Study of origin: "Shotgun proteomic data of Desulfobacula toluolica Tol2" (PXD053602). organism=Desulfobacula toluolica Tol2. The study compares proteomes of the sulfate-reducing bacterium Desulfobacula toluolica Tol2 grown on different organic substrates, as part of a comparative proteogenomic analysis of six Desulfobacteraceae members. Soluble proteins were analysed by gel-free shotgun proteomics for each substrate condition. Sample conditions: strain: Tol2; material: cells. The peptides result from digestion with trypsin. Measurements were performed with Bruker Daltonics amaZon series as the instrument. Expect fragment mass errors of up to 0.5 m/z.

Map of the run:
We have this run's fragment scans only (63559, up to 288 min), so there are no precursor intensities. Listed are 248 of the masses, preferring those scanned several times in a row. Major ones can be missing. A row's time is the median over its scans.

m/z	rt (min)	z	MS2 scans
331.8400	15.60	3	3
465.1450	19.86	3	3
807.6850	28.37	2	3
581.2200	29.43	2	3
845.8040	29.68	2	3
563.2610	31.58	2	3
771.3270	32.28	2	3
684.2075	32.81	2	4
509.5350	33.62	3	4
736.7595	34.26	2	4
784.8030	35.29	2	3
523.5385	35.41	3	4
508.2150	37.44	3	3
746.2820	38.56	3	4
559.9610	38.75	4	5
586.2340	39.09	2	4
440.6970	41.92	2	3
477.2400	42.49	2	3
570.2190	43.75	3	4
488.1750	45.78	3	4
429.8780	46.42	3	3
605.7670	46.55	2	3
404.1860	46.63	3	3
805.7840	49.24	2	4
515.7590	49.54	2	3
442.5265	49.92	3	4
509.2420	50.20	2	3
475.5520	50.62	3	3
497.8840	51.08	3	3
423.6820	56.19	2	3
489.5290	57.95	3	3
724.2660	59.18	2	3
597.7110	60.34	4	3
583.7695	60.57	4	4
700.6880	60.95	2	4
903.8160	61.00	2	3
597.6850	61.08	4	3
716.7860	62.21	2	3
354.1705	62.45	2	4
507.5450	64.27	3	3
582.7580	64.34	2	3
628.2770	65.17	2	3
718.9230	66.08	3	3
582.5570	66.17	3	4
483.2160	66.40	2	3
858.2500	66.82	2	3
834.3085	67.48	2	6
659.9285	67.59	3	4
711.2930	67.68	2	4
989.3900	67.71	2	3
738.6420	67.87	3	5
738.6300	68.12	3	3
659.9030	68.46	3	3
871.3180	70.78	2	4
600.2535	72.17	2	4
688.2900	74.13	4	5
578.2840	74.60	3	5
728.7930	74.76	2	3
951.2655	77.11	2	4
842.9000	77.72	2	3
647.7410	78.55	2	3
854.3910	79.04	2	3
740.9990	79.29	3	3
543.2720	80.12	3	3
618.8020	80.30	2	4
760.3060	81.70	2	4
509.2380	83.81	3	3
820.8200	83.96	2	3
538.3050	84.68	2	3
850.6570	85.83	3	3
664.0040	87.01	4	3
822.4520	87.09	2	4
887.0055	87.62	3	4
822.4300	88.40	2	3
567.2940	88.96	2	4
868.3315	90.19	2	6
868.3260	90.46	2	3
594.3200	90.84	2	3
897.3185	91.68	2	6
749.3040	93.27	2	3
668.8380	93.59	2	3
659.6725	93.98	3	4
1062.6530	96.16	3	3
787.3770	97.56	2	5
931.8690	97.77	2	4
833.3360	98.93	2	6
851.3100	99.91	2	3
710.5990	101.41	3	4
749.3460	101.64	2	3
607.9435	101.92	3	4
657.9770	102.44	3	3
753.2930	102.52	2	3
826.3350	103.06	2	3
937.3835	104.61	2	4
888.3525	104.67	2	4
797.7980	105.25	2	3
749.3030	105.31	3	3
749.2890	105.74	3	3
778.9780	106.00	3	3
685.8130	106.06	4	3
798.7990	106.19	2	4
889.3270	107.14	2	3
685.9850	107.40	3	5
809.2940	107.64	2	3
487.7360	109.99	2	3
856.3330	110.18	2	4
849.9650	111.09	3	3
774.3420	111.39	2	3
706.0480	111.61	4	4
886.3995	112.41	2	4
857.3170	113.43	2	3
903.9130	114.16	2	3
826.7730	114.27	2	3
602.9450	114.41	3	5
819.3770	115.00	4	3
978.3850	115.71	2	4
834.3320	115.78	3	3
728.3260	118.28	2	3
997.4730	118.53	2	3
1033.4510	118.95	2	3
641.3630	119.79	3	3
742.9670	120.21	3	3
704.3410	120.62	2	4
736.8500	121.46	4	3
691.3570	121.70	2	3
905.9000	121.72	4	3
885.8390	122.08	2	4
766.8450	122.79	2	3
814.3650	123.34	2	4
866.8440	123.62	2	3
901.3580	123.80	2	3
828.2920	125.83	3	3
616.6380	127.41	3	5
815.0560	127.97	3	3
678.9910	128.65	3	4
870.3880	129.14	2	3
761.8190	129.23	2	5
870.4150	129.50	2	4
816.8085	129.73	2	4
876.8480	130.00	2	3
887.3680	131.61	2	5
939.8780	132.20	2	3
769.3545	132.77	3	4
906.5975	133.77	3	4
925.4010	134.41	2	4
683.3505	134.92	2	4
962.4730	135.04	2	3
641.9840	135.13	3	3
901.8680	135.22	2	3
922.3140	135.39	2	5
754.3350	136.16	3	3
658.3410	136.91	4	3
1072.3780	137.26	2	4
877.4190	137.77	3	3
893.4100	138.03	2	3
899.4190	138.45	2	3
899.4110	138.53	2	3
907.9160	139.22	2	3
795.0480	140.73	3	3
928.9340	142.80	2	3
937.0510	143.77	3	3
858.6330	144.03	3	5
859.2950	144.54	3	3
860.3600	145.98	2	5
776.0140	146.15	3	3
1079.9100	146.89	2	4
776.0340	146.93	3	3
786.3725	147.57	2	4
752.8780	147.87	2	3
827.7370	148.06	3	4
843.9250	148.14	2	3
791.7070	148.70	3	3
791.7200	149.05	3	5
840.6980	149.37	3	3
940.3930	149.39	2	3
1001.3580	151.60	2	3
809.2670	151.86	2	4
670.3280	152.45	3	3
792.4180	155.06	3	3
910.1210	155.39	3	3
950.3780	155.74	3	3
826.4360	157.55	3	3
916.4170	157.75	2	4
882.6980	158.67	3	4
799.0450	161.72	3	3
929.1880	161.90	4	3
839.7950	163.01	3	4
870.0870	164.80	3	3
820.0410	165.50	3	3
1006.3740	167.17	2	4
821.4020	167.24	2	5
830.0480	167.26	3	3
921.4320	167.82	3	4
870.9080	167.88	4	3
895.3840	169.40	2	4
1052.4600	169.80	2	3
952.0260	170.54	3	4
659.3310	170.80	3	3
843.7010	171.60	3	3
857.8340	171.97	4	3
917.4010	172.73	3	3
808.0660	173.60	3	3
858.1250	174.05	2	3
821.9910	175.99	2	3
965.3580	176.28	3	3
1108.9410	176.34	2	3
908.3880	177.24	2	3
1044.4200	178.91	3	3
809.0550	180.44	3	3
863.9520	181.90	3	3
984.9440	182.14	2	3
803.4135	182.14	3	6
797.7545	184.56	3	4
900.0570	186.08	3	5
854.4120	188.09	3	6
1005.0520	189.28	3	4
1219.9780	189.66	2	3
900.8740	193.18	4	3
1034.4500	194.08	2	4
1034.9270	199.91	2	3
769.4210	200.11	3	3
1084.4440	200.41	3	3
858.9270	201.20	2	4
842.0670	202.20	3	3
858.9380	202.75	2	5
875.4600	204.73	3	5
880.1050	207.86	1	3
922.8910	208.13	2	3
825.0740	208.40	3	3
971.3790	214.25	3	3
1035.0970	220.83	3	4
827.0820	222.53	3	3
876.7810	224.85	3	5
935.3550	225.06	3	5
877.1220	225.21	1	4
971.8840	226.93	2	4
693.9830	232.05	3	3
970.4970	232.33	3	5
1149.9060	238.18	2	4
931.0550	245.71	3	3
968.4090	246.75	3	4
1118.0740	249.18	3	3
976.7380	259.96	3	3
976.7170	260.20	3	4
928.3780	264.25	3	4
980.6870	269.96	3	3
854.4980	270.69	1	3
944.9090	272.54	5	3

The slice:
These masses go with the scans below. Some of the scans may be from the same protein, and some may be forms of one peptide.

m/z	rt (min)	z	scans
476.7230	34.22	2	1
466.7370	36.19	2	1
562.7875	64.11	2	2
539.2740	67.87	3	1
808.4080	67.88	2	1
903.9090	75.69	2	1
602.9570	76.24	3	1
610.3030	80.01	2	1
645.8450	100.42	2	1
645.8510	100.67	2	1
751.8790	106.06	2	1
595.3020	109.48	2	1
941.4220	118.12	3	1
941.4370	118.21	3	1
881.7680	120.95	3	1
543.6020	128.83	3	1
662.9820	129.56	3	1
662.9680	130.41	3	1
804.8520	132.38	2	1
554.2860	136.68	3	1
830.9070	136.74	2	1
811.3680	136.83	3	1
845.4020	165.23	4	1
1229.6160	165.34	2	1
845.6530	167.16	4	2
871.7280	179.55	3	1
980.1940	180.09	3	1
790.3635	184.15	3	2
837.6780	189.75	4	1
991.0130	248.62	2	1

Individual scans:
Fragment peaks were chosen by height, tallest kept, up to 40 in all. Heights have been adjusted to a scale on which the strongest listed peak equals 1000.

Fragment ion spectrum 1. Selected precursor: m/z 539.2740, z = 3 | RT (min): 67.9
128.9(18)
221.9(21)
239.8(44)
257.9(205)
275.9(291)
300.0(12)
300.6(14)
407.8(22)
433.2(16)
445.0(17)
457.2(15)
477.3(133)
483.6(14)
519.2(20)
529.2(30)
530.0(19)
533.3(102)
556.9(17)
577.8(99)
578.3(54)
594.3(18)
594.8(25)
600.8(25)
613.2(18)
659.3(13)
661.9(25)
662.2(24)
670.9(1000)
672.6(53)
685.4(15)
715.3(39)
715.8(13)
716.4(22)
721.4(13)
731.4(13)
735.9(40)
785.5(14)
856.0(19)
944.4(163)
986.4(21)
Annotated peaks: {"y2": 275.9, "y8": 944.4, "y10++": 594.8, "y12++": 715.3, "y12+++": 477.3, "b12++": 670.9, "b13++": 735.9, "y2-H2O": 257.9, "b12-H2O++": 661.9, "a5": 529.2, "precursor-H2O+++": 533.3}
Peptide call: ADLEKDIQALKDEK
Est. probability: 0.99

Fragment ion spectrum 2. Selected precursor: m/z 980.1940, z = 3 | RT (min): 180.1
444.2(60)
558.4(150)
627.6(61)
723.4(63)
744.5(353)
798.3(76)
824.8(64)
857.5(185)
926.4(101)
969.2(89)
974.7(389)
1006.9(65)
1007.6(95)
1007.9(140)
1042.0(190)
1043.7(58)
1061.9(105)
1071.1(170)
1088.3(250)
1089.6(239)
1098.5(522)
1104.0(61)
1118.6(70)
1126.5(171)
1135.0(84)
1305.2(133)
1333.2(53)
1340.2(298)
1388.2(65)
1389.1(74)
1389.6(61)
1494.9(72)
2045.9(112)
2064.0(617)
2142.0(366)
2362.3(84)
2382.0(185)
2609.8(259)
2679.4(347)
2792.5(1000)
Annotated peaks: {"y4": 444.2, "y5": 558.4, "y7": 744.5, "y8": 857.5, "y20++": 1006.9, "y21++": 1071.1, "y22++": 1135.0, "b9": 926.4, "b15": 1494.9, "b21++": 1042.0, "b22++": 1098.5, "b26++": 1305.2, "b27": 2679.4, "b27++": 1340.2, "b28": 2792.5, "y21-H2O++": 1061.9, "b17-H2O++": 824.8, "b21-H2O": 2064.0, "b23++ or y22-H2O++": 1126.5}
Peptide call: GAVTEVIQQGNNLAVTASNTLLGENLAIK
Est. probability: 0.90

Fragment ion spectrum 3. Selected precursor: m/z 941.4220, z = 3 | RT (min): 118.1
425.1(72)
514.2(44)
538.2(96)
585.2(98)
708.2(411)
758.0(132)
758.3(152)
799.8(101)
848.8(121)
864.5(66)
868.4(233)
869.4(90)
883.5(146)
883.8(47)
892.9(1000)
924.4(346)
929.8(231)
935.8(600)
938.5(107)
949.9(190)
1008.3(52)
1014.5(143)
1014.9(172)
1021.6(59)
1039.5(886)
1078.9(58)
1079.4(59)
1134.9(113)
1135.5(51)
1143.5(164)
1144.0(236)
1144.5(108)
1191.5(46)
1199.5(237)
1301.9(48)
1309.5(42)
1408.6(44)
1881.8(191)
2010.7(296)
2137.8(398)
Annotated peaks: {"y11++": 585.2, "y13++": 708.2, "y14++": 758.3, "y18++": 949.9, "y19++": 1014.9, "y20++": 1078.9, "y21++": 1143.5, "y22++": 1199.5, "y24++": 1301.9, "y24+++": 868.4, "b4": 425.1, "b5": 538.2, "b8": 924.4, "b9": 1039.5, "b18++": 1008.3, "y17-H2O++": 883.5, "y18-NH3": 1881.8, "b9-H2O": 1021.6, "b10-NH3": 1079.4, "y17++ or b25+++": 892.9, "precursor-H2O+++": 935.8}
Peptide call: GYGFIEQEN[+0.9840]GPDVFVHHSGIEGTGFK
Est. probability: 0.80
Lower-ranked matches: something else 0.20

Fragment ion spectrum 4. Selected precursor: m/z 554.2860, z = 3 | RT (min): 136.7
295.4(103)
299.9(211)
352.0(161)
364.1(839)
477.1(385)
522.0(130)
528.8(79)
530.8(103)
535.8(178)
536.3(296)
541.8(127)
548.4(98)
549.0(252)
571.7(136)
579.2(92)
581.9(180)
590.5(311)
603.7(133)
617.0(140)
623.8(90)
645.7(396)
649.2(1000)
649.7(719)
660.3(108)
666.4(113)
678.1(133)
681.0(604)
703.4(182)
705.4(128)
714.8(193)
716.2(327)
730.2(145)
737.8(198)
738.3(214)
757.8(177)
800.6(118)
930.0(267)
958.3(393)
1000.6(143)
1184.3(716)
Annotated peaks: {"y3": 364.1, "y4": 477.1, "y5": 590.5, "y6": 703.4, "y6++": 352.0, "y11++": 581.9, "y12++": 645.7, "y13++": 681.0, "y14++": 738.3, "b10": 958.3, "b11++": 536.3, "b12": 1184.3, "b13++": 649.2, "b14++": 678.1, "b15++": 757.8, "precursor-H2O+++": 548.4}
Peptide call: DALAQGMDGVILIGC[+57.0215]K
Est. probability: 0.99

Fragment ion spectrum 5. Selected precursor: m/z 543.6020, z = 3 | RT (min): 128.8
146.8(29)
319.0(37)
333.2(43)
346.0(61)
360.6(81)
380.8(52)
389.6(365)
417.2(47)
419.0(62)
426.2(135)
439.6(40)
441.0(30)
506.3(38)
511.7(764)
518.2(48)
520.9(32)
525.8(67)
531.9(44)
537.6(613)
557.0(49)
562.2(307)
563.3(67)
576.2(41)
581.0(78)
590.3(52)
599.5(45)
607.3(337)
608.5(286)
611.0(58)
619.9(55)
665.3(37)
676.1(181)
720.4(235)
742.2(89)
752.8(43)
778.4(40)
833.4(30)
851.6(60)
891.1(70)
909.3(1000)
Annotated peaks: {"y4": 506.3, "y5": 607.3, "y6": 720.4, "y6++": 360.6, "y7++": 426.2, "b4": 419.0, "b5": 518.2, "b6": 665.3, "b6++": 333.2, "b7": 778.4, "b7++": 389.6, "b8": 909.3, "b9++": 511.7, "b10++": 562.2, "b11++": 619.9, "b12++": 676.1, "b13++": 742.2, "y5-NH3": 590.3, "y7-H2O": 833.4, "precursor-H2O+++": 537.6}
Peptide call: GHHSVFLMLTDIMK
Est. probability: 0.99

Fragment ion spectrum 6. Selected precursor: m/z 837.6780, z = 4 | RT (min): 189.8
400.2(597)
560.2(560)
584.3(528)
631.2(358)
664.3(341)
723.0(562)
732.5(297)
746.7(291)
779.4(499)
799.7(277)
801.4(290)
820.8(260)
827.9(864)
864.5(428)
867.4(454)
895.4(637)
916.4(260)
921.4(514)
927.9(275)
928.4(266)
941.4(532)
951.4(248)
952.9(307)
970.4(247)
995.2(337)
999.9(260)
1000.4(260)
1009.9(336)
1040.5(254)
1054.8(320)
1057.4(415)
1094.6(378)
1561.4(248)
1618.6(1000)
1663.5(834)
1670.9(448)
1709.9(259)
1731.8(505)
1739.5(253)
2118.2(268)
Annotated peaks: {"y4": 584.3, "y11++": 664.3, "y13": 1561.4, "y14": 1618.6, "y16++": 895.4, "y17++": 951.4, "y29+++": 1054.8, "b14++": 723.0, "b15++": 779.4, "b16": 1670.9, "b17++": 864.5, "b20++": 1009.9, "b21": 2118.2, "b26+++": 867.4, "b27+++": 921.4, "b28+++": 970.4, "y7-NH3": 916.4, "b17-H2O": 1709.9}
Peptide call: ALLEGNPHSILEGLIIGGYAVASHEGYFYVR with an M+2 precursor
Est. probability: 0.90

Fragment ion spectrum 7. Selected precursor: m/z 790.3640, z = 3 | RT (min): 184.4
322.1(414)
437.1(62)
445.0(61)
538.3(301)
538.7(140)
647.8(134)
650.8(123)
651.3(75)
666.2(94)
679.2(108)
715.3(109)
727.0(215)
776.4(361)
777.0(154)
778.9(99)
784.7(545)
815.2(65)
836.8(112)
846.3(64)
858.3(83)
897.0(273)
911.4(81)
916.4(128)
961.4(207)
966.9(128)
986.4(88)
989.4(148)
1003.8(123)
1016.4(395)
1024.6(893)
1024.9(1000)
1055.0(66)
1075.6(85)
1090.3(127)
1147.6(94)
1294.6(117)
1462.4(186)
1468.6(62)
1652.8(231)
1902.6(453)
Annotated peaks: {"y6": 679.2, "y10": 1075.6, "y10++": 538.3, "b4": 445.0, "b10": 1147.6, "b11": 1294.6, "b13": 1462.4, "b15++": 846.3, "b16++": 911.4, "b18++": 989.4, "b15-H2O++": 836.8, "precursor-H2O+++": 784.7}
Peptide call: FLALIC[+57.0215]ENDAFPALDMVGMNK
Est. probability: 0.90

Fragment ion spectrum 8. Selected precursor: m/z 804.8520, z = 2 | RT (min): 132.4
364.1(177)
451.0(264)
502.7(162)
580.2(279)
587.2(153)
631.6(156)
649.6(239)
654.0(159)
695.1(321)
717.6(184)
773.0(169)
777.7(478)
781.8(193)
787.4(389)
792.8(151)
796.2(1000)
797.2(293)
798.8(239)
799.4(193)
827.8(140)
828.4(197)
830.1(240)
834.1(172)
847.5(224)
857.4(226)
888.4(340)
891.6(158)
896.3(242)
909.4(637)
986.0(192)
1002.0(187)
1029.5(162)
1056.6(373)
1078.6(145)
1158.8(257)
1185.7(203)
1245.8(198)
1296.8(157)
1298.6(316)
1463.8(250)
Annotated peaks: {"y3": 364.1, "y4": 451.0, "y5": 580.2, "y6": 695.1, "y8": 909.4, "y9": 1056.6, "y10": 1185.7, "y11": 1298.6, "b8": 1029.5}
Peptide call: YFIEFLTDESC[+57.0215]GK
Est. probability: 0.99

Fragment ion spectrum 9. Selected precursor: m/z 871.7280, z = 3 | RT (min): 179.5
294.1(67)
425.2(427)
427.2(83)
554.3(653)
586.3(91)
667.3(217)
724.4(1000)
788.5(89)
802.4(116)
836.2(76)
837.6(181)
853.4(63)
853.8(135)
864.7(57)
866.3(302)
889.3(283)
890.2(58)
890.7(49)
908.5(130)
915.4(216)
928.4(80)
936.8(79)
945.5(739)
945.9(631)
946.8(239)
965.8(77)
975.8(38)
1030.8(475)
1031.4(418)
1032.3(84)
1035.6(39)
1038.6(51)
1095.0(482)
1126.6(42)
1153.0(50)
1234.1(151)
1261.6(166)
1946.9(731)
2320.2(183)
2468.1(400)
Annotated peaks: {"y2": 294.1, "y3": 425.2, "y4": 554.3, "y5": 667.3, "y6": 724.4, "y7": 837.6, "y8": 908.5, "b5": 586.3, "b7": 802.4, "b8": 915.4, "b11": 1261.6, "b14++": 788.5, "b15++": 853.8, "b16++": 889.3, "b17++": 945.5, "b18": 1946.9, "b19++": 1030.8, "b20++": 1095.0, "b21": 2320.2, "b22++": 1234.1, "y8-H2O": 890.7}
Peptide call: IC[+57.0215]AQLSEIC[+57.0215]GESDLEALGIEMFK
Est. probability: 0.99

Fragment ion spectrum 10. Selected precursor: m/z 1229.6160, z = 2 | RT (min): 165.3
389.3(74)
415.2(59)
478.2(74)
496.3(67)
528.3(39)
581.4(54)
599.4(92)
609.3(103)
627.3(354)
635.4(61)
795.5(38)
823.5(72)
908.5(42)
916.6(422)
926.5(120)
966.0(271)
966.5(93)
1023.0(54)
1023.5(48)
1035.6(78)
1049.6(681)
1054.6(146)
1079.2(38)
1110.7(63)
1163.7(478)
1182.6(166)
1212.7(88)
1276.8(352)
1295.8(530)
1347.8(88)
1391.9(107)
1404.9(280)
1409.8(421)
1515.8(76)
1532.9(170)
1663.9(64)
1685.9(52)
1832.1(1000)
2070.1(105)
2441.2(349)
Annotated peaks: {"y3": 389.3, "y5": 635.4, "y7": 823.5, "y9": 1049.6, "y10": 1163.7, "y11": 1276.8, "y12": 1347.8, "y13": 1404.9, "y14": 1532.9, "y15": 1663.9, "y17": 1832.1, "y17++": 916.6, "y18++": 966.0, "y19++": 1023.0, "b4": 415.2, "b5": 528.3, "b6": 627.3, "b8": 795.5, "b9": 926.5, "b10": 1054.6, "b12": 1182.6, "b13": 1295.8, "b14": 1409.8, "b20": 2070.1, "y14-NH3": 1515.8, "b6-H2O": 609.3, "b9-H2O": 908.5, "b14-H2O": 1391.9, "a6": 599.4}
Peptide call: LGEDIVPAMQGALNPESTFVLEK
Est. probability: 0.99

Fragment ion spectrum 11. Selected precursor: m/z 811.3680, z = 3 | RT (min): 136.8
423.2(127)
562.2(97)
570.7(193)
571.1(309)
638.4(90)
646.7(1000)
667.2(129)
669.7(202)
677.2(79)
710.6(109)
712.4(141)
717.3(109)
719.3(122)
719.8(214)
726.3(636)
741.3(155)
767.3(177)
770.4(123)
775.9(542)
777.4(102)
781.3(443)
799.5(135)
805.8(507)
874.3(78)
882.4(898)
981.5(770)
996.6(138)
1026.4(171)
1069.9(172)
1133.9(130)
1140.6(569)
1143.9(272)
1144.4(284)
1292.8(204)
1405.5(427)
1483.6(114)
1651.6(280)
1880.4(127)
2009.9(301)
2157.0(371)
Annotated peaks: {"y3": 423.2, "y5": 667.2, "y6": 781.3, "y7": 882.4, "y8": 981.5, "y11": 1292.8, "y11++": 646.7, "y12": 1405.5, "b8": 799.5, "b11": 1140.6, "b11++": 571.1, "b13++": 677.2, "b14++": 726.3, "b15++": 775.9, "b19": 2009.9, "b20": 2157.0, "b21++": 1143.9, "b14-H2O++": 717.3, "b17-H2O++": 874.3, "b19-H2O++": 996.6, "b20-H2O++": 1069.9, "b11-H2O++ or b11-NH3++": 562.2, "b15-H2O++ or b15-NH3++": 767.3}
Peptide call: GEAYAHLGLDLPDVVTNDEFEK
Est. probability: 0.99

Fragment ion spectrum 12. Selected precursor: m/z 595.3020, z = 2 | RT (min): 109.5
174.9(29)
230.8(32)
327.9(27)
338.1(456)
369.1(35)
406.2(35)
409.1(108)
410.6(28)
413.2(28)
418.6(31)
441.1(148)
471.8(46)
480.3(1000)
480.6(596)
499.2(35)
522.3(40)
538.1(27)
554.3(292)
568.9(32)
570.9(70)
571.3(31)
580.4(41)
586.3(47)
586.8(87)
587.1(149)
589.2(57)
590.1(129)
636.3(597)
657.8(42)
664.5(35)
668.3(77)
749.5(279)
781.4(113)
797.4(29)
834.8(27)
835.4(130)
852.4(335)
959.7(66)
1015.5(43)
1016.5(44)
Annotated peaks: {"y2": 338.1, "y3": 409.1, "y4": 522.3, "y5": 636.3, "y6": 749.5, "y8++": 480.3, "b4": 441.1, "b5": 554.3, "b6": 668.3, "b7": 781.4, "b8": 852.4, "b9": 1015.5, "b8-NH3": 835.4, "a4": 413.2, "precursor-H2O++": 586.3, "precursor-NH3++": 587.1}
Peptide call: DDPIINLAYR
Est. probability: 0.99

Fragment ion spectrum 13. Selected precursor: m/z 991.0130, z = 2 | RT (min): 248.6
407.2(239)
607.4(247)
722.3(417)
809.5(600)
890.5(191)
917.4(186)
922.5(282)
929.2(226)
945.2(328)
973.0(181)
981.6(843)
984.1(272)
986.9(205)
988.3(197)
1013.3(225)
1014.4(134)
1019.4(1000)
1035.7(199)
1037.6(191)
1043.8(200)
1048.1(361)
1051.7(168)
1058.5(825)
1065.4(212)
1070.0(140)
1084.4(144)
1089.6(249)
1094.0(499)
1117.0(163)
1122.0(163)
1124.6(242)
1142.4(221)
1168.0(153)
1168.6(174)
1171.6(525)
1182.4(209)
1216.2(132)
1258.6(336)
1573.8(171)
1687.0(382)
Annotated peaks: {"y3": 407.2, "y5": 607.4, "y6": 722.3, "y7": 809.5, "y8": 922.5, "y9": 1035.7, "b9": 945.2, "b10": 1058.5, "b11": 1171.6, "b12": 1258.6, "b15": 1573.8, "b16": 1687.0, "y10-NH3": 1089.6, "a9": 917.4, "precursor-H2O++": 981.6}
Peptide call: DIAGIMLC[+57.0215]AILSDTVIFK with an M+1 precursor
Est. probability: 0.90

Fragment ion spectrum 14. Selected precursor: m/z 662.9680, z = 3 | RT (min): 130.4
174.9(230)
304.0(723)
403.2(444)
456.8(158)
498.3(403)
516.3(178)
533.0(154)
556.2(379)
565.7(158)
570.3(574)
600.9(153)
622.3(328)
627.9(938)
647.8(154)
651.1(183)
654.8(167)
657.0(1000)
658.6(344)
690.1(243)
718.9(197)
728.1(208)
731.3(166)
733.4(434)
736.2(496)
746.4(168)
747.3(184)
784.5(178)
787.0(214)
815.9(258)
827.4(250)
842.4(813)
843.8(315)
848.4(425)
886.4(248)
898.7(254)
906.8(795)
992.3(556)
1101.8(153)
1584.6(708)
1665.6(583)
Annotated peaks: {"y1": 174.9, "y2": 304.0, "y3": 403.2, "y4": 516.3, "y6": 733.4, "y7": 848.4, "y8++": 498.3, "b6": 731.3, "b8": 992.3, "b9++": 570.3, "b10++": 627.9, "b13": 1584.6, "b14++": 842.4, "b15++": 906.8, "b12++ or y12++": 736.2, "precursor-H2O+++": 657.0}
Peptide call: RVNFDVFNFDGC[+57.0215]IVER
Est. probability: 0.99

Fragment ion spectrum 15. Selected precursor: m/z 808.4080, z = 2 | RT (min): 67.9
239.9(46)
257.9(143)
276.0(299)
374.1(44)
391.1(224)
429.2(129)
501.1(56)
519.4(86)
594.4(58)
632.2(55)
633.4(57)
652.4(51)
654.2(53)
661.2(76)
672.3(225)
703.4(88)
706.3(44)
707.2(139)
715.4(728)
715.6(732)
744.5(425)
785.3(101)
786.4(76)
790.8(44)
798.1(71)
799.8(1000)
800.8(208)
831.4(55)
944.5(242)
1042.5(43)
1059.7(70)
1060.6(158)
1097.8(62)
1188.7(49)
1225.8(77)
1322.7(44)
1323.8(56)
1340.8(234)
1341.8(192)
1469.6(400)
Same neutral mass as scan 1, at another charge and at about the same time. Recurring here: scan 1's y2, y8, y10++ and y12++.
Annotated peaks: {"y2": 276.0, "y3": 391.1, "y4": 519.4, "y5": 632.2, "y6": 703.4, "y7": 831.4, "y8": 944.5, "y9": 1059.7, "y10++": 594.4, "y12++": 715.6, "b4": 429.2, "b6": 672.3, "b7": 785.3, "b10": 1097.8, "b11": 1225.8, "b12": 1340.8, "b13": 1469.6, "y2-H2O": 257.9, "y3-NH3": 374.1, "y4-H2O": 501.1, "y9-NH3": 1042.5, "b6-H2O": 654.2, "b12-H2O": 1322.7, "b12-NH3": 1323.8, "precursor-H2O++": 799.8, "b12 M+1": 1341.8}
Peptide call: ADLEKDIQALKDEK
Est. probability: 0.99

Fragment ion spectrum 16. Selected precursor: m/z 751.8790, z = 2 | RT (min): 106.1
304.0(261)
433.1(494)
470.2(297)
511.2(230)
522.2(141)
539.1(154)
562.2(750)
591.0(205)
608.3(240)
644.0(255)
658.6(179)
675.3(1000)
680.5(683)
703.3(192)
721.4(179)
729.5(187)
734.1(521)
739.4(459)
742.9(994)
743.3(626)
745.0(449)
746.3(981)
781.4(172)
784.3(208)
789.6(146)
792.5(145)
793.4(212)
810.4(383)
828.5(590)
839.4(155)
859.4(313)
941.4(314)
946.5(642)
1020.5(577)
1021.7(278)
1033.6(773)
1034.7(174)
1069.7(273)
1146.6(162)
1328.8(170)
Annotated peaks: {"y2": 304.0, "y3": 433.1, "y4": 562.2, "y5": 675.3, "y6": 746.3, "y7": 859.4, "y8": 946.5, "y9": 1033.6, "y10": 1146.6, "b5": 470.2, "b7": 644.0, "b9": 828.5, "b10": 941.4, "b13": 1328.8, "b6-H2O": 539.1, "b8-H2O": 739.4, "b9-H2O": 810.4, "a8 or y6-NH3": 729.5, "precursor-H2O++": 742.9, "y9 M+1": 1034.7}
Peptide call: IGDALSSLALEEER
Est. probability: 0.99

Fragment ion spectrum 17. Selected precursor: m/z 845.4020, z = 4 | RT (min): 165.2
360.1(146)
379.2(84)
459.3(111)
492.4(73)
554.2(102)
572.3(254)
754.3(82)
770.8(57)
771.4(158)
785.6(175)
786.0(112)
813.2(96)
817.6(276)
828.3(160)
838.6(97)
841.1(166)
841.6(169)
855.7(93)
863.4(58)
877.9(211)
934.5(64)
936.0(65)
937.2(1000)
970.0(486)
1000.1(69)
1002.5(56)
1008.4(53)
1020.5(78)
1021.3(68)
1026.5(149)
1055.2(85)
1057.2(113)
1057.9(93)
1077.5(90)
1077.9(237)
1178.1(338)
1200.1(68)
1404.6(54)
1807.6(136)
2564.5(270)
Annotated peaks: {"y5": 554.2, "y7": 754.3, "y14++": 770.8, "y15++": 828.3, "y28+++": 1057.2, "b5": 572.3, "b9": 1026.5, "b15++": 863.4, "y19-H2O++": 1055.2, "b9-H2O": 1008.4, "precursor-H2O++++": 841.1}
Peptide call: IPFDVPFPLPEEMLVDENGKELDAEAQHAK
Est. probability: 0.90

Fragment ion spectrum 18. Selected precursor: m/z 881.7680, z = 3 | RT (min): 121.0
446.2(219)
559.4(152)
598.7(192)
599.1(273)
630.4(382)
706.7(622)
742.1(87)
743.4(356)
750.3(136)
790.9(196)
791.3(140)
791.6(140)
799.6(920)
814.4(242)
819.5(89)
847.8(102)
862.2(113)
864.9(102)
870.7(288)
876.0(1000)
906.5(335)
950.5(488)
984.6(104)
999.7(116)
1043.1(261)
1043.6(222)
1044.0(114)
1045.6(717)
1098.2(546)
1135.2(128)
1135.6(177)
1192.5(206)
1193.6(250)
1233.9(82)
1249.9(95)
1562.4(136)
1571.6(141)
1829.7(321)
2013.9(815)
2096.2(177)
Annotated peaks: {"y4": 446.2, "y5": 559.4, "y6": 630.4, "y7": 743.4, "y8": 814.4, "y10": 1045.6, "y20": 2096.2, "y23+++": 819.5, "b8": 870.7, "b9": 984.6, "b11++": 599.1, "b13++": 706.7, "b14++": 750.3, "b15++": 799.6, "b17": 1829.7, "b18++": 950.5, "b19": 2013.9, "b20++": 1043.1, "b22++": 1135.6, "b23++": 1192.5, "b15-H2O++": 790.9, "b17-H2O++": 906.5, "precursor-H2O+++": 876.0}
Peptide call: STLVFGHKNPDTDSVC[+57.0215]AAIALADLK
Est. probability: 0.99

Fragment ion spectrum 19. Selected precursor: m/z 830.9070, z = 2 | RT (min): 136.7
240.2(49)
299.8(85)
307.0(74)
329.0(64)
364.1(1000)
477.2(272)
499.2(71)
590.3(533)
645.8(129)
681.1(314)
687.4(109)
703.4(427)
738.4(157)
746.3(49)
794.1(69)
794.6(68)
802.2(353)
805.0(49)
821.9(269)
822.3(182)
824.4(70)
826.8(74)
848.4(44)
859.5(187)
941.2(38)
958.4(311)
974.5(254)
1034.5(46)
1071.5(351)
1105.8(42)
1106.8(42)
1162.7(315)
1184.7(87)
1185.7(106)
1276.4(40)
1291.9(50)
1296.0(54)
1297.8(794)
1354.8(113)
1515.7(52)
Same neutral mass as scan 4, at another charge and at about the same time. Shared peaks include scan 4's b12, y3, y4, y5, y6, y12++, y13++ and y14++.
Annotated peaks: {"y2": 307.0, "y3": 364.1, "y4": 477.2, "y5": 590.3, "y6": 703.4, "y8": 859.5, "y9": 974.5, "y11": 1162.7, "y12++": 645.8, "y13++": 681.1, "y14++": 738.4, "b3": 299.8, "b5": 499.2, "b7": 687.4, "b10": 958.4, "b11": 1071.5, "b12": 1184.7, "b13": 1297.8, "b14": 1354.8, "b10-NH3": 941.2, "b8 or y7": 802.2, "precursor-H2O++": 821.9}
Peptide call: DALAQGMDGVILIGC[+57.0215]K
Est. probability: 0.99

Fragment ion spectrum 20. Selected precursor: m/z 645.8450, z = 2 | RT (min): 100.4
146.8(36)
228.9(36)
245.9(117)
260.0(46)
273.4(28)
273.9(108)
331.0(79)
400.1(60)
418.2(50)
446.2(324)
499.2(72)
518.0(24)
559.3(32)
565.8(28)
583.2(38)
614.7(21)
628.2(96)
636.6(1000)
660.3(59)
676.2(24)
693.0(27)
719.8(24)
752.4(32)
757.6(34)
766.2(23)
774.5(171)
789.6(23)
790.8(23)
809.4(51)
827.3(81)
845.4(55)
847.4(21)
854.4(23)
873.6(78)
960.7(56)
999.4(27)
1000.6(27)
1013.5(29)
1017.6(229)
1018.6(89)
Annotated peaks: {"y2": 260.0, "y3": 446.2, "y4": 559.3, "y5": 660.3, "y6": 774.5, "y7": 873.6, "y8": 960.7, "y9": 1017.6, "y10++": 565.8, "b2": 273.9, "b3": 331.0, "b4": 418.2, "b8": 845.4, "y9-H2O": 999.4, "b4-H2O": 400.1, "b5-H2O": 499.2, "b8-H2O": 827.3, "b9-H2O": 1013.5, "a2": 245.9, "precursor-H2O++": 636.6, "y9 M+1": 1018.6}
Peptide call: C[+57.0215]LGSVNTIWIK
Est. probability: 0.99

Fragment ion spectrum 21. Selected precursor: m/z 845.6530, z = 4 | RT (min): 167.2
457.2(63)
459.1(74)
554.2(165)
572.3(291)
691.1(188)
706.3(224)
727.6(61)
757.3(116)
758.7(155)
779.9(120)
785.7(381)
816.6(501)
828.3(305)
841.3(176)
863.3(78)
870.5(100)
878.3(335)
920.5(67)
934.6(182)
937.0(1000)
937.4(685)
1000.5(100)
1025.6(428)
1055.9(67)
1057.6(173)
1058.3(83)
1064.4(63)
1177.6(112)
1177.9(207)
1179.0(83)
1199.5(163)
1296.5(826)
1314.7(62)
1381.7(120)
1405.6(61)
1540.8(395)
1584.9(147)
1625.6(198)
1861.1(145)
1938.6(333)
Compared with scan 17, this peptide measures about 1.00 Da heavier. Shared peaks include scan 17's b5, b15++, y5, y15++ and y28+++.
Annotated peaks: {"y5": 554.2, "y12": 1296.5, "y13++": 706.3, "y14": 1540.8, "y15++": 828.3, "y16++": 878.3, "y17++": 934.6, "y19++": 1064.4, "y21++": 1177.9, "y21+++": 785.7, "y25+++": 937.0, "y28+++": 1057.6, "b5": 572.3, "b7": 816.6, "b8++": 457.2, "b12": 1381.7, "b14": 1625.6, "b15++": 863.3, "b16++": 920.5, "b21++": 1199.5, "precursor-H2O++++": 841.3}
Peptide call: IPFDVPFPLPEEMLVDEN[+0.9840]GKELDAEAQHAK
Est. probability: 0.65
Lower-ranked matches: something else 0.35

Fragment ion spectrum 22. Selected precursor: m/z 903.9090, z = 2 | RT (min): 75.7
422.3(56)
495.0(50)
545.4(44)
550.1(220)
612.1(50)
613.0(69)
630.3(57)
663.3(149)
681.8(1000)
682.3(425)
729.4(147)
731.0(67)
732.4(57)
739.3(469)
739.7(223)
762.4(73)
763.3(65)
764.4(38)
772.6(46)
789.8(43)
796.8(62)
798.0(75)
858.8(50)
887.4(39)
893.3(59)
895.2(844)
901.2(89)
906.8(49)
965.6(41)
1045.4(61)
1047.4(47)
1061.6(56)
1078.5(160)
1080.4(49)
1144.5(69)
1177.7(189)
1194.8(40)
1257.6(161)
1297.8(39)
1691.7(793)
Annotated peaks: {"y3": 422.3, "y5": 550.1, "y6": 663.3, "y7": 762.4, "y8": 893.3, "y10": 1078.5, "y11": 1177.7, "y13++": 681.8, "y14++": 739.3, "y15++": 796.8, "y16": 1691.7, "b6": 630.3, "b7": 729.4, "b10": 1045.4, "b11": 1144.5, "b12": 1257.6, "y10-NH3": 1061.6, "b6-H2O": 612.1, "b13-NH3": 1297.8, "precursor-H2O++": 895.2}
Peptide call: DVDDGKVNAMVIGAC[+57.0215]SR
Est. probability: 0.99

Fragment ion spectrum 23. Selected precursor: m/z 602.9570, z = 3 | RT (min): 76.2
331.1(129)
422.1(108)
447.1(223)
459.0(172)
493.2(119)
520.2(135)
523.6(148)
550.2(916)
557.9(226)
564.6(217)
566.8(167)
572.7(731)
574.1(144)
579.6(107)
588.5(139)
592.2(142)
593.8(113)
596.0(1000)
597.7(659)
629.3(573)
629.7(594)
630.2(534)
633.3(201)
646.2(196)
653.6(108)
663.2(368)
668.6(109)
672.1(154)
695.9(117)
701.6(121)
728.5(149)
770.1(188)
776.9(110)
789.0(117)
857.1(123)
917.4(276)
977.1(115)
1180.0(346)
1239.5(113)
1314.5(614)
The same neutral mass as scan 22, in a different charge state. Recurring here: that scan's y3, y5 and y6.
Annotated peaks: {"y3": 422.1, "y4": 493.2, "y5": 550.2, "y6": 663.2, "y8++": 447.1, "y12++": 653.6, "b10++": 523.6, "b11++": 572.7, "b12++": 629.7, "b13": 1314.5, "y6-NH3": 646.2, "b12-H2O": 1239.5, "y16+++ or b11-NH3++": 564.6}
Peptide call: DVDDGKVNAMVIGAC[+57.0215]SR
Est. probability: 0.99

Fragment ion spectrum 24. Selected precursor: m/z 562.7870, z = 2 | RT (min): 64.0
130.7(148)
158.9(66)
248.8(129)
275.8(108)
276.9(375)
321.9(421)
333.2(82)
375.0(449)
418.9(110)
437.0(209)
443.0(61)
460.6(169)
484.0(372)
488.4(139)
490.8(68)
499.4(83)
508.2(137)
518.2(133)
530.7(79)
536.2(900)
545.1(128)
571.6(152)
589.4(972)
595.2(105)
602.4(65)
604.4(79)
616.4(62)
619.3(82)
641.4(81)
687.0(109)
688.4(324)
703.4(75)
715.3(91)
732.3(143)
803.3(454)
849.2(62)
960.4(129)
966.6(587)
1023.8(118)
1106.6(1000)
Annotated peaks: {"y3": 375.0, "y4": 488.4, "y5": 589.4, "y6": 688.4, "y7": 803.3, "y8": 966.6, "y8++": 484.0, "y9": 1023.8, "b2": 158.9, "b3": 321.9, "b4": 437.0, "b5": 536.2, "b8": 849.2, "b5-H2O": 518.2, "b6-H2O": 619.3, "b7-H2O": 732.3, "b9-H2O": 960.4, "a5": 508.2}
Peptide call: TGYDVTIVEK
Est. probability: 0.99

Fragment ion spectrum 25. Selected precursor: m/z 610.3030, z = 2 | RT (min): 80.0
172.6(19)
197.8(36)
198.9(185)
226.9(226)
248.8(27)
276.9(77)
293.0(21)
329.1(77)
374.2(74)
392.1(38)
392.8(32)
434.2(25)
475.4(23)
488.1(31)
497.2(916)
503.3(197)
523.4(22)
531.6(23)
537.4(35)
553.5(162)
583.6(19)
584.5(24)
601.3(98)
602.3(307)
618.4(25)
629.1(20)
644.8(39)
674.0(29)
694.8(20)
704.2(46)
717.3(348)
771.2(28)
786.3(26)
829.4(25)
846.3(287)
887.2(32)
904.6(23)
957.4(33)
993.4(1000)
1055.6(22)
Annotated peaks: {"y4": 434.2, "y6": 602.3, "y7": 717.3, "y8": 846.3, "y9": 993.4, "y9++": 497.2, "y10++": 553.5, "b3": 374.2, "b4": 503.3, "b5": 618.4, "b7": 786.3, "y8-NH3": 829.4, "a4": 475.4, "precursor-H2O++": 601.3}
Peptide call: LLFEDPATGEK
Est. probability: 0.99

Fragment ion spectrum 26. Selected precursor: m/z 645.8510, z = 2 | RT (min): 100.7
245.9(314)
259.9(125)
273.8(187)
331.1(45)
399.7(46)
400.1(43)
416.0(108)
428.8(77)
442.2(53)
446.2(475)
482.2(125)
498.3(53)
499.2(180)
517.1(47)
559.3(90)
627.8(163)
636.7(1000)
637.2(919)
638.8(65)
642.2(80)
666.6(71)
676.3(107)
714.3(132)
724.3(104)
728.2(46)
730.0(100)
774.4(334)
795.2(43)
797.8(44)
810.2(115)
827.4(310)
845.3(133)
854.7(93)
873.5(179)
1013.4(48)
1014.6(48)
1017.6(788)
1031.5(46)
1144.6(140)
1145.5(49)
Same precursor as scan 20 and at about the same time. Shared peaks include scan 20's b3, b8, y3, y4, y6, y7 and y9.
Annotated peaks: {"y3": 446.2, "y4": 559.3, "y6": 774.4, "y7": 873.5, "y9": 1017.6, "b3": 331.1, "b5": 517.1, "b8": 845.3, "b9": 1031.5, "b10": 1144.6, "b4-H2O": 400.1, "b5-H2O": 499.2, "b7-H2O": 714.3, "b8-H2O": 827.4, "b9-H2O": 1013.4, "a2": 245.9, "precursor-H2O++": 636.7, "b10 M+1": 1145.5}
Peptide call: C[+57.0215]LGSVNTIWIK
Est. probability: 0.99

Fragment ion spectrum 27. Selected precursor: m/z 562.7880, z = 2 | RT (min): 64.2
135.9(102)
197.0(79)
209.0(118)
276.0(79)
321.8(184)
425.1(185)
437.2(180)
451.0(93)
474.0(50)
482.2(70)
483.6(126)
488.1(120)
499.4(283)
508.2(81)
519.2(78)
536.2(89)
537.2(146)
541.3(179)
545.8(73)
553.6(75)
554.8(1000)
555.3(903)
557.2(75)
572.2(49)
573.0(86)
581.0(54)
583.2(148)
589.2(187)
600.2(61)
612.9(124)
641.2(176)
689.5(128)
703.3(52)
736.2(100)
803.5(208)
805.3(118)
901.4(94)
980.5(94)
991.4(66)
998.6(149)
Same precursor as scan 24 and at about the same time. Recurring here: that scan's b4, b5, y4, y5, y7 and y8++.
Annotated peaks: {"y2": 276.0, "y4": 488.1, "y5": 589.2, "y7": 803.5, "y8++": 483.6, "b4": 437.2, "b5": 536.2, "y5-NH3": 572.2, "b5-NH3": 519.2, "a5": 508.2, "precursor-H2O++": 553.6, "imm. Y": 135.9}
Peptide call: TGYDVTIVEK
Est. probability: 0.99

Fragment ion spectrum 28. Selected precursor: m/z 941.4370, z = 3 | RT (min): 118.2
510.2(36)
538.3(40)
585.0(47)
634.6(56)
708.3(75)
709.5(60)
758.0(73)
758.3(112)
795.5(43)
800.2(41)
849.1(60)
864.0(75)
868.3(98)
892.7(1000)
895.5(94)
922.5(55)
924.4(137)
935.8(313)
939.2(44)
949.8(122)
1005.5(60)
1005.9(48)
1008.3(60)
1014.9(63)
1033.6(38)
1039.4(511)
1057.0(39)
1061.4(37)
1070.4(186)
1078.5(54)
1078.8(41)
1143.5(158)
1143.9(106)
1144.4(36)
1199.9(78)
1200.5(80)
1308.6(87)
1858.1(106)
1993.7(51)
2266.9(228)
Annotated peaks: {"y9": 895.5, "y13++": 708.3, "y14++": 758.3, "y16++": 864.0, "y17++": 892.7, "y18++": 949.8, "y19++": 1014.9, "y20++": 1078.8, "y21++": 1143.5, "y22++": 1199.9, "y22+++": 800.2, "y23+++": 849.1, "y24+++": 868.3, "y25+++": 922.5, "b5": 538.3, "b7": 795.5, "b8": 924.4, "b9": 1039.4, "b12": 1308.6, "b18++": 1008.3, "y19-H2O++": 1005.5, "y20-NH3++": 1070.4, "a5": 510.2, "precursor-H2O+++": 935.8}
Peptide call: GYGFIEQEN[+0.9840]GPDVFVHHSGIEGTGFK
Est. probability: 0.98

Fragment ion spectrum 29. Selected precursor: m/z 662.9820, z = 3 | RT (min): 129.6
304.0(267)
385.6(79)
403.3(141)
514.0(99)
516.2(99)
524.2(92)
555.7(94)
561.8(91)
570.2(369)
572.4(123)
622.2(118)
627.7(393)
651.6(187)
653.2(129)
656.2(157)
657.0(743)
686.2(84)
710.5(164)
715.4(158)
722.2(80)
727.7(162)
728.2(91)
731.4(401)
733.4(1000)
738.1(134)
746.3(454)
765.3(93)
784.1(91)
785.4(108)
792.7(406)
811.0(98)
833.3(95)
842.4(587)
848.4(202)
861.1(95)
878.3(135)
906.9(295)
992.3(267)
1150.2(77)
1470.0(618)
The same precursor as scan 14. Shared peaks include scan 14's b9++, b10++, b14++, y2, y3, y4, y6 and y7.
Annotated peaks: {"y2": 304.0, "y3": 403.3, "y4": 516.2, "y6": 733.4, "y7": 848.4, "y9++": 555.7, "b6": 731.4, "b7": 878.3, "b8": 992.3, "b9++": 570.2, "b10++": 627.7, "b11++": 656.2, "b13++": 792.7, "b14++": 842.4, "y6-H2O": 715.4, "b13-H2O++": 784.1, "b14-H2O++": 833.3, "b15++ or y15-H2O++": 906.9}
Peptide call: RVNFDVFNFDGC[+57.0215]IVER
Est. probability: 0.99

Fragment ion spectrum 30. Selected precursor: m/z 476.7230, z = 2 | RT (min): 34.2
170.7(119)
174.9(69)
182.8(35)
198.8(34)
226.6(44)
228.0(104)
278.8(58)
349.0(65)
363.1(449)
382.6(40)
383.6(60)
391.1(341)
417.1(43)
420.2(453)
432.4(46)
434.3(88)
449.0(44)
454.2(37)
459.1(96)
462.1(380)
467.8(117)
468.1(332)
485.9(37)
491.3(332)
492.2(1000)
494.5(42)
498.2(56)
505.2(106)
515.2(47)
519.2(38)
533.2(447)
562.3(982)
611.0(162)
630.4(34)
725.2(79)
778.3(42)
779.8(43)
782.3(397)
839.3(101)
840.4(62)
Annotated peaks: {"y1": 174.9, "y3": 420.2, "y4": 491.3, "y5": 562.3, "y6": 725.2, "y6++": 363.1, "y7": 782.3, "y8": 839.3, "b2": 170.7, "b3": 228.0, "b4": 391.1, "b5": 462.1, "b6": 533.2, "b8": 778.3, "b6-H2O": 515.2, "a5": 434.3, "a6": 505.2, "precursor-H2O++": 468.1, "y8 M+1": 840.4}
Peptide call: LGGYAANMR
Est. probability: 0.99

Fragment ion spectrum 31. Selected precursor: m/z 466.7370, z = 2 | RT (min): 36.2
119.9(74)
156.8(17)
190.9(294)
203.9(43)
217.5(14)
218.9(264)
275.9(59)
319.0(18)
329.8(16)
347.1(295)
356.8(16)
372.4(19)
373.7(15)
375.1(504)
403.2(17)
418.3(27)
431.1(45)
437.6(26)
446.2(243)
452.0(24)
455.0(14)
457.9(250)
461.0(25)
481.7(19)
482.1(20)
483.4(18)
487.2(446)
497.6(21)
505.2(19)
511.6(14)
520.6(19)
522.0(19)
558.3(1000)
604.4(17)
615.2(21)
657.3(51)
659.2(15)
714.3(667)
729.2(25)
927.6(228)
Annotated peaks: {"y2": 203.9, "y5": 487.2, "y6": 558.3, "y7": 657.3, "y8": 714.3, "y9++": 431.1, "b2": 218.9, "b3": 275.9, "b4": 375.1, "b5": 446.2, "b8": 729.2, "a2": 190.9, "a4": 347.1, "precursor-H2O++": 457.9, "imm. F": 119.9}
Peptide call: AFGVAPADGK
Est. probability: 0.99

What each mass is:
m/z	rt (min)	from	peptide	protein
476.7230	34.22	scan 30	LGGYAANMR	qmoB
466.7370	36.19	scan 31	AFGVAPADGK	ppaC
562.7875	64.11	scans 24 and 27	TGYDVTIVEK	qmoB
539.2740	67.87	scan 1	ADLEKDIQALKDEK	ppaC
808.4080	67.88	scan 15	ADLEKDIQALKDEK	ppaC
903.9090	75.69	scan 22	DVDDGKVNAMVIGAC[+57.0215]SR	qmoB
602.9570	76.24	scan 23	DVDDGKVNAMVIGAC[+57.0215]SR	qmoB
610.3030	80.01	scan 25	LLFEDPATGEK	bamH1
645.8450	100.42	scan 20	C[+57.0215]LGSVNTIWIK	qmoB
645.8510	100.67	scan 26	C[+57.0215]LGSVNTIWIK	qmoB
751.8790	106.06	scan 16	IGDALSSLALEEER	qmoB
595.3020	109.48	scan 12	DDPIINLAYR	qmoB
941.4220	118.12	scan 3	GYGFIEQEN[+0.9840]GPDVFVHHSGIEGTGFK (uncertain)	cspA3, if the peptide is right
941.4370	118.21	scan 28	GYGFIEQEN[+0.9840]GPDVFVHHSGIEGTGFK	cspA3
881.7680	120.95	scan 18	STLVFGHKNPDTDSVC[+57.0215]AAIALADLK	ppaC
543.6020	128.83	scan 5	GHHSVFLMLTDIMK	ppaC
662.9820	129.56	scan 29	RVNFDVFNFDGC[+57.0215]IVER	qmoB
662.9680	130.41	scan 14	RVNFDVFNFDGC[+57.0215]IVER	qmoB
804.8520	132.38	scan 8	YFIEFLTDESC[+57.0215]GK	bamH1
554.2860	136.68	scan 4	DALAQGMDGVILIGC[+57.0215]K	qmoB
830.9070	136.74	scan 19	DALAQGMDGVILIGC[+57.0215]K	qmoB
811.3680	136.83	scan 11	GEAYAHLGLDLPDVVTNDEFEK	qmoB
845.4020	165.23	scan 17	IPFDVPFPLPEEMLVDENGKELDAEAQHAK	qmoB
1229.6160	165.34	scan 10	LGEDIVPAMQGALNPESTFVLEK	ppaC
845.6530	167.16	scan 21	IPFDVPFPLPEEMLVDEN[+0.9840]GKELDAEAQHAK (uncertain)	qmoB, if the peptide is right
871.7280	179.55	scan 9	IC[+57.0215]AQLSEIC[+57.0215]GESDLEALGIEMFK	ppaC
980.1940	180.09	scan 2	GAVTEVIQQGNNLAVTASNTLLGENLAIK	qmoB
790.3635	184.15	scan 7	FLALIC[+57.0215]ENDAFPALDMVGMNK	qmoB
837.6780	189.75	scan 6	ALLEGNPHSILEGLIIGGYAVASHEGYFYVR with an M+2 precursor	bamH1
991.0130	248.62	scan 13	DIAGIMLC[+57.0215]AILSDTVIFK with an M+1 precursor	ppaC

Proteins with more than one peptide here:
- Scans 1, 5, 9, 10, 13, 15, 18 and 31: 7 peptides of inorganic diphosphatase (ppaC, K0NEB5). These scans cover residues 2-26, 29-51, 134-151, 162-184, 230-257 and 275-284 of its 306 residues.
- Scans 2, 4, 7, 11, 12, 14, 16, 17, 19, 20, 22, 23, 24, 26, 27, 29 and 30: 12 peptides of QmoB: predicted quinone interacting membrane bound oxidoreductase, subunit B (qmoB, K0NFV0). These scans cover residues 53-85, 170-179, 183-191, 250-279, 316-337, 429-457, 473-482, 646-666, 680-706 and 729-742 of its 778 residues. Scan 21 may belong here too.
- Scans 6, 8 and 25: 3 peptides of BamH1: NADH-quinone oxidoreductase, subunit F (bamH1, K0NHW5). These scans cover residues 112-122, 227-257 and 465-477 of its 642 residues.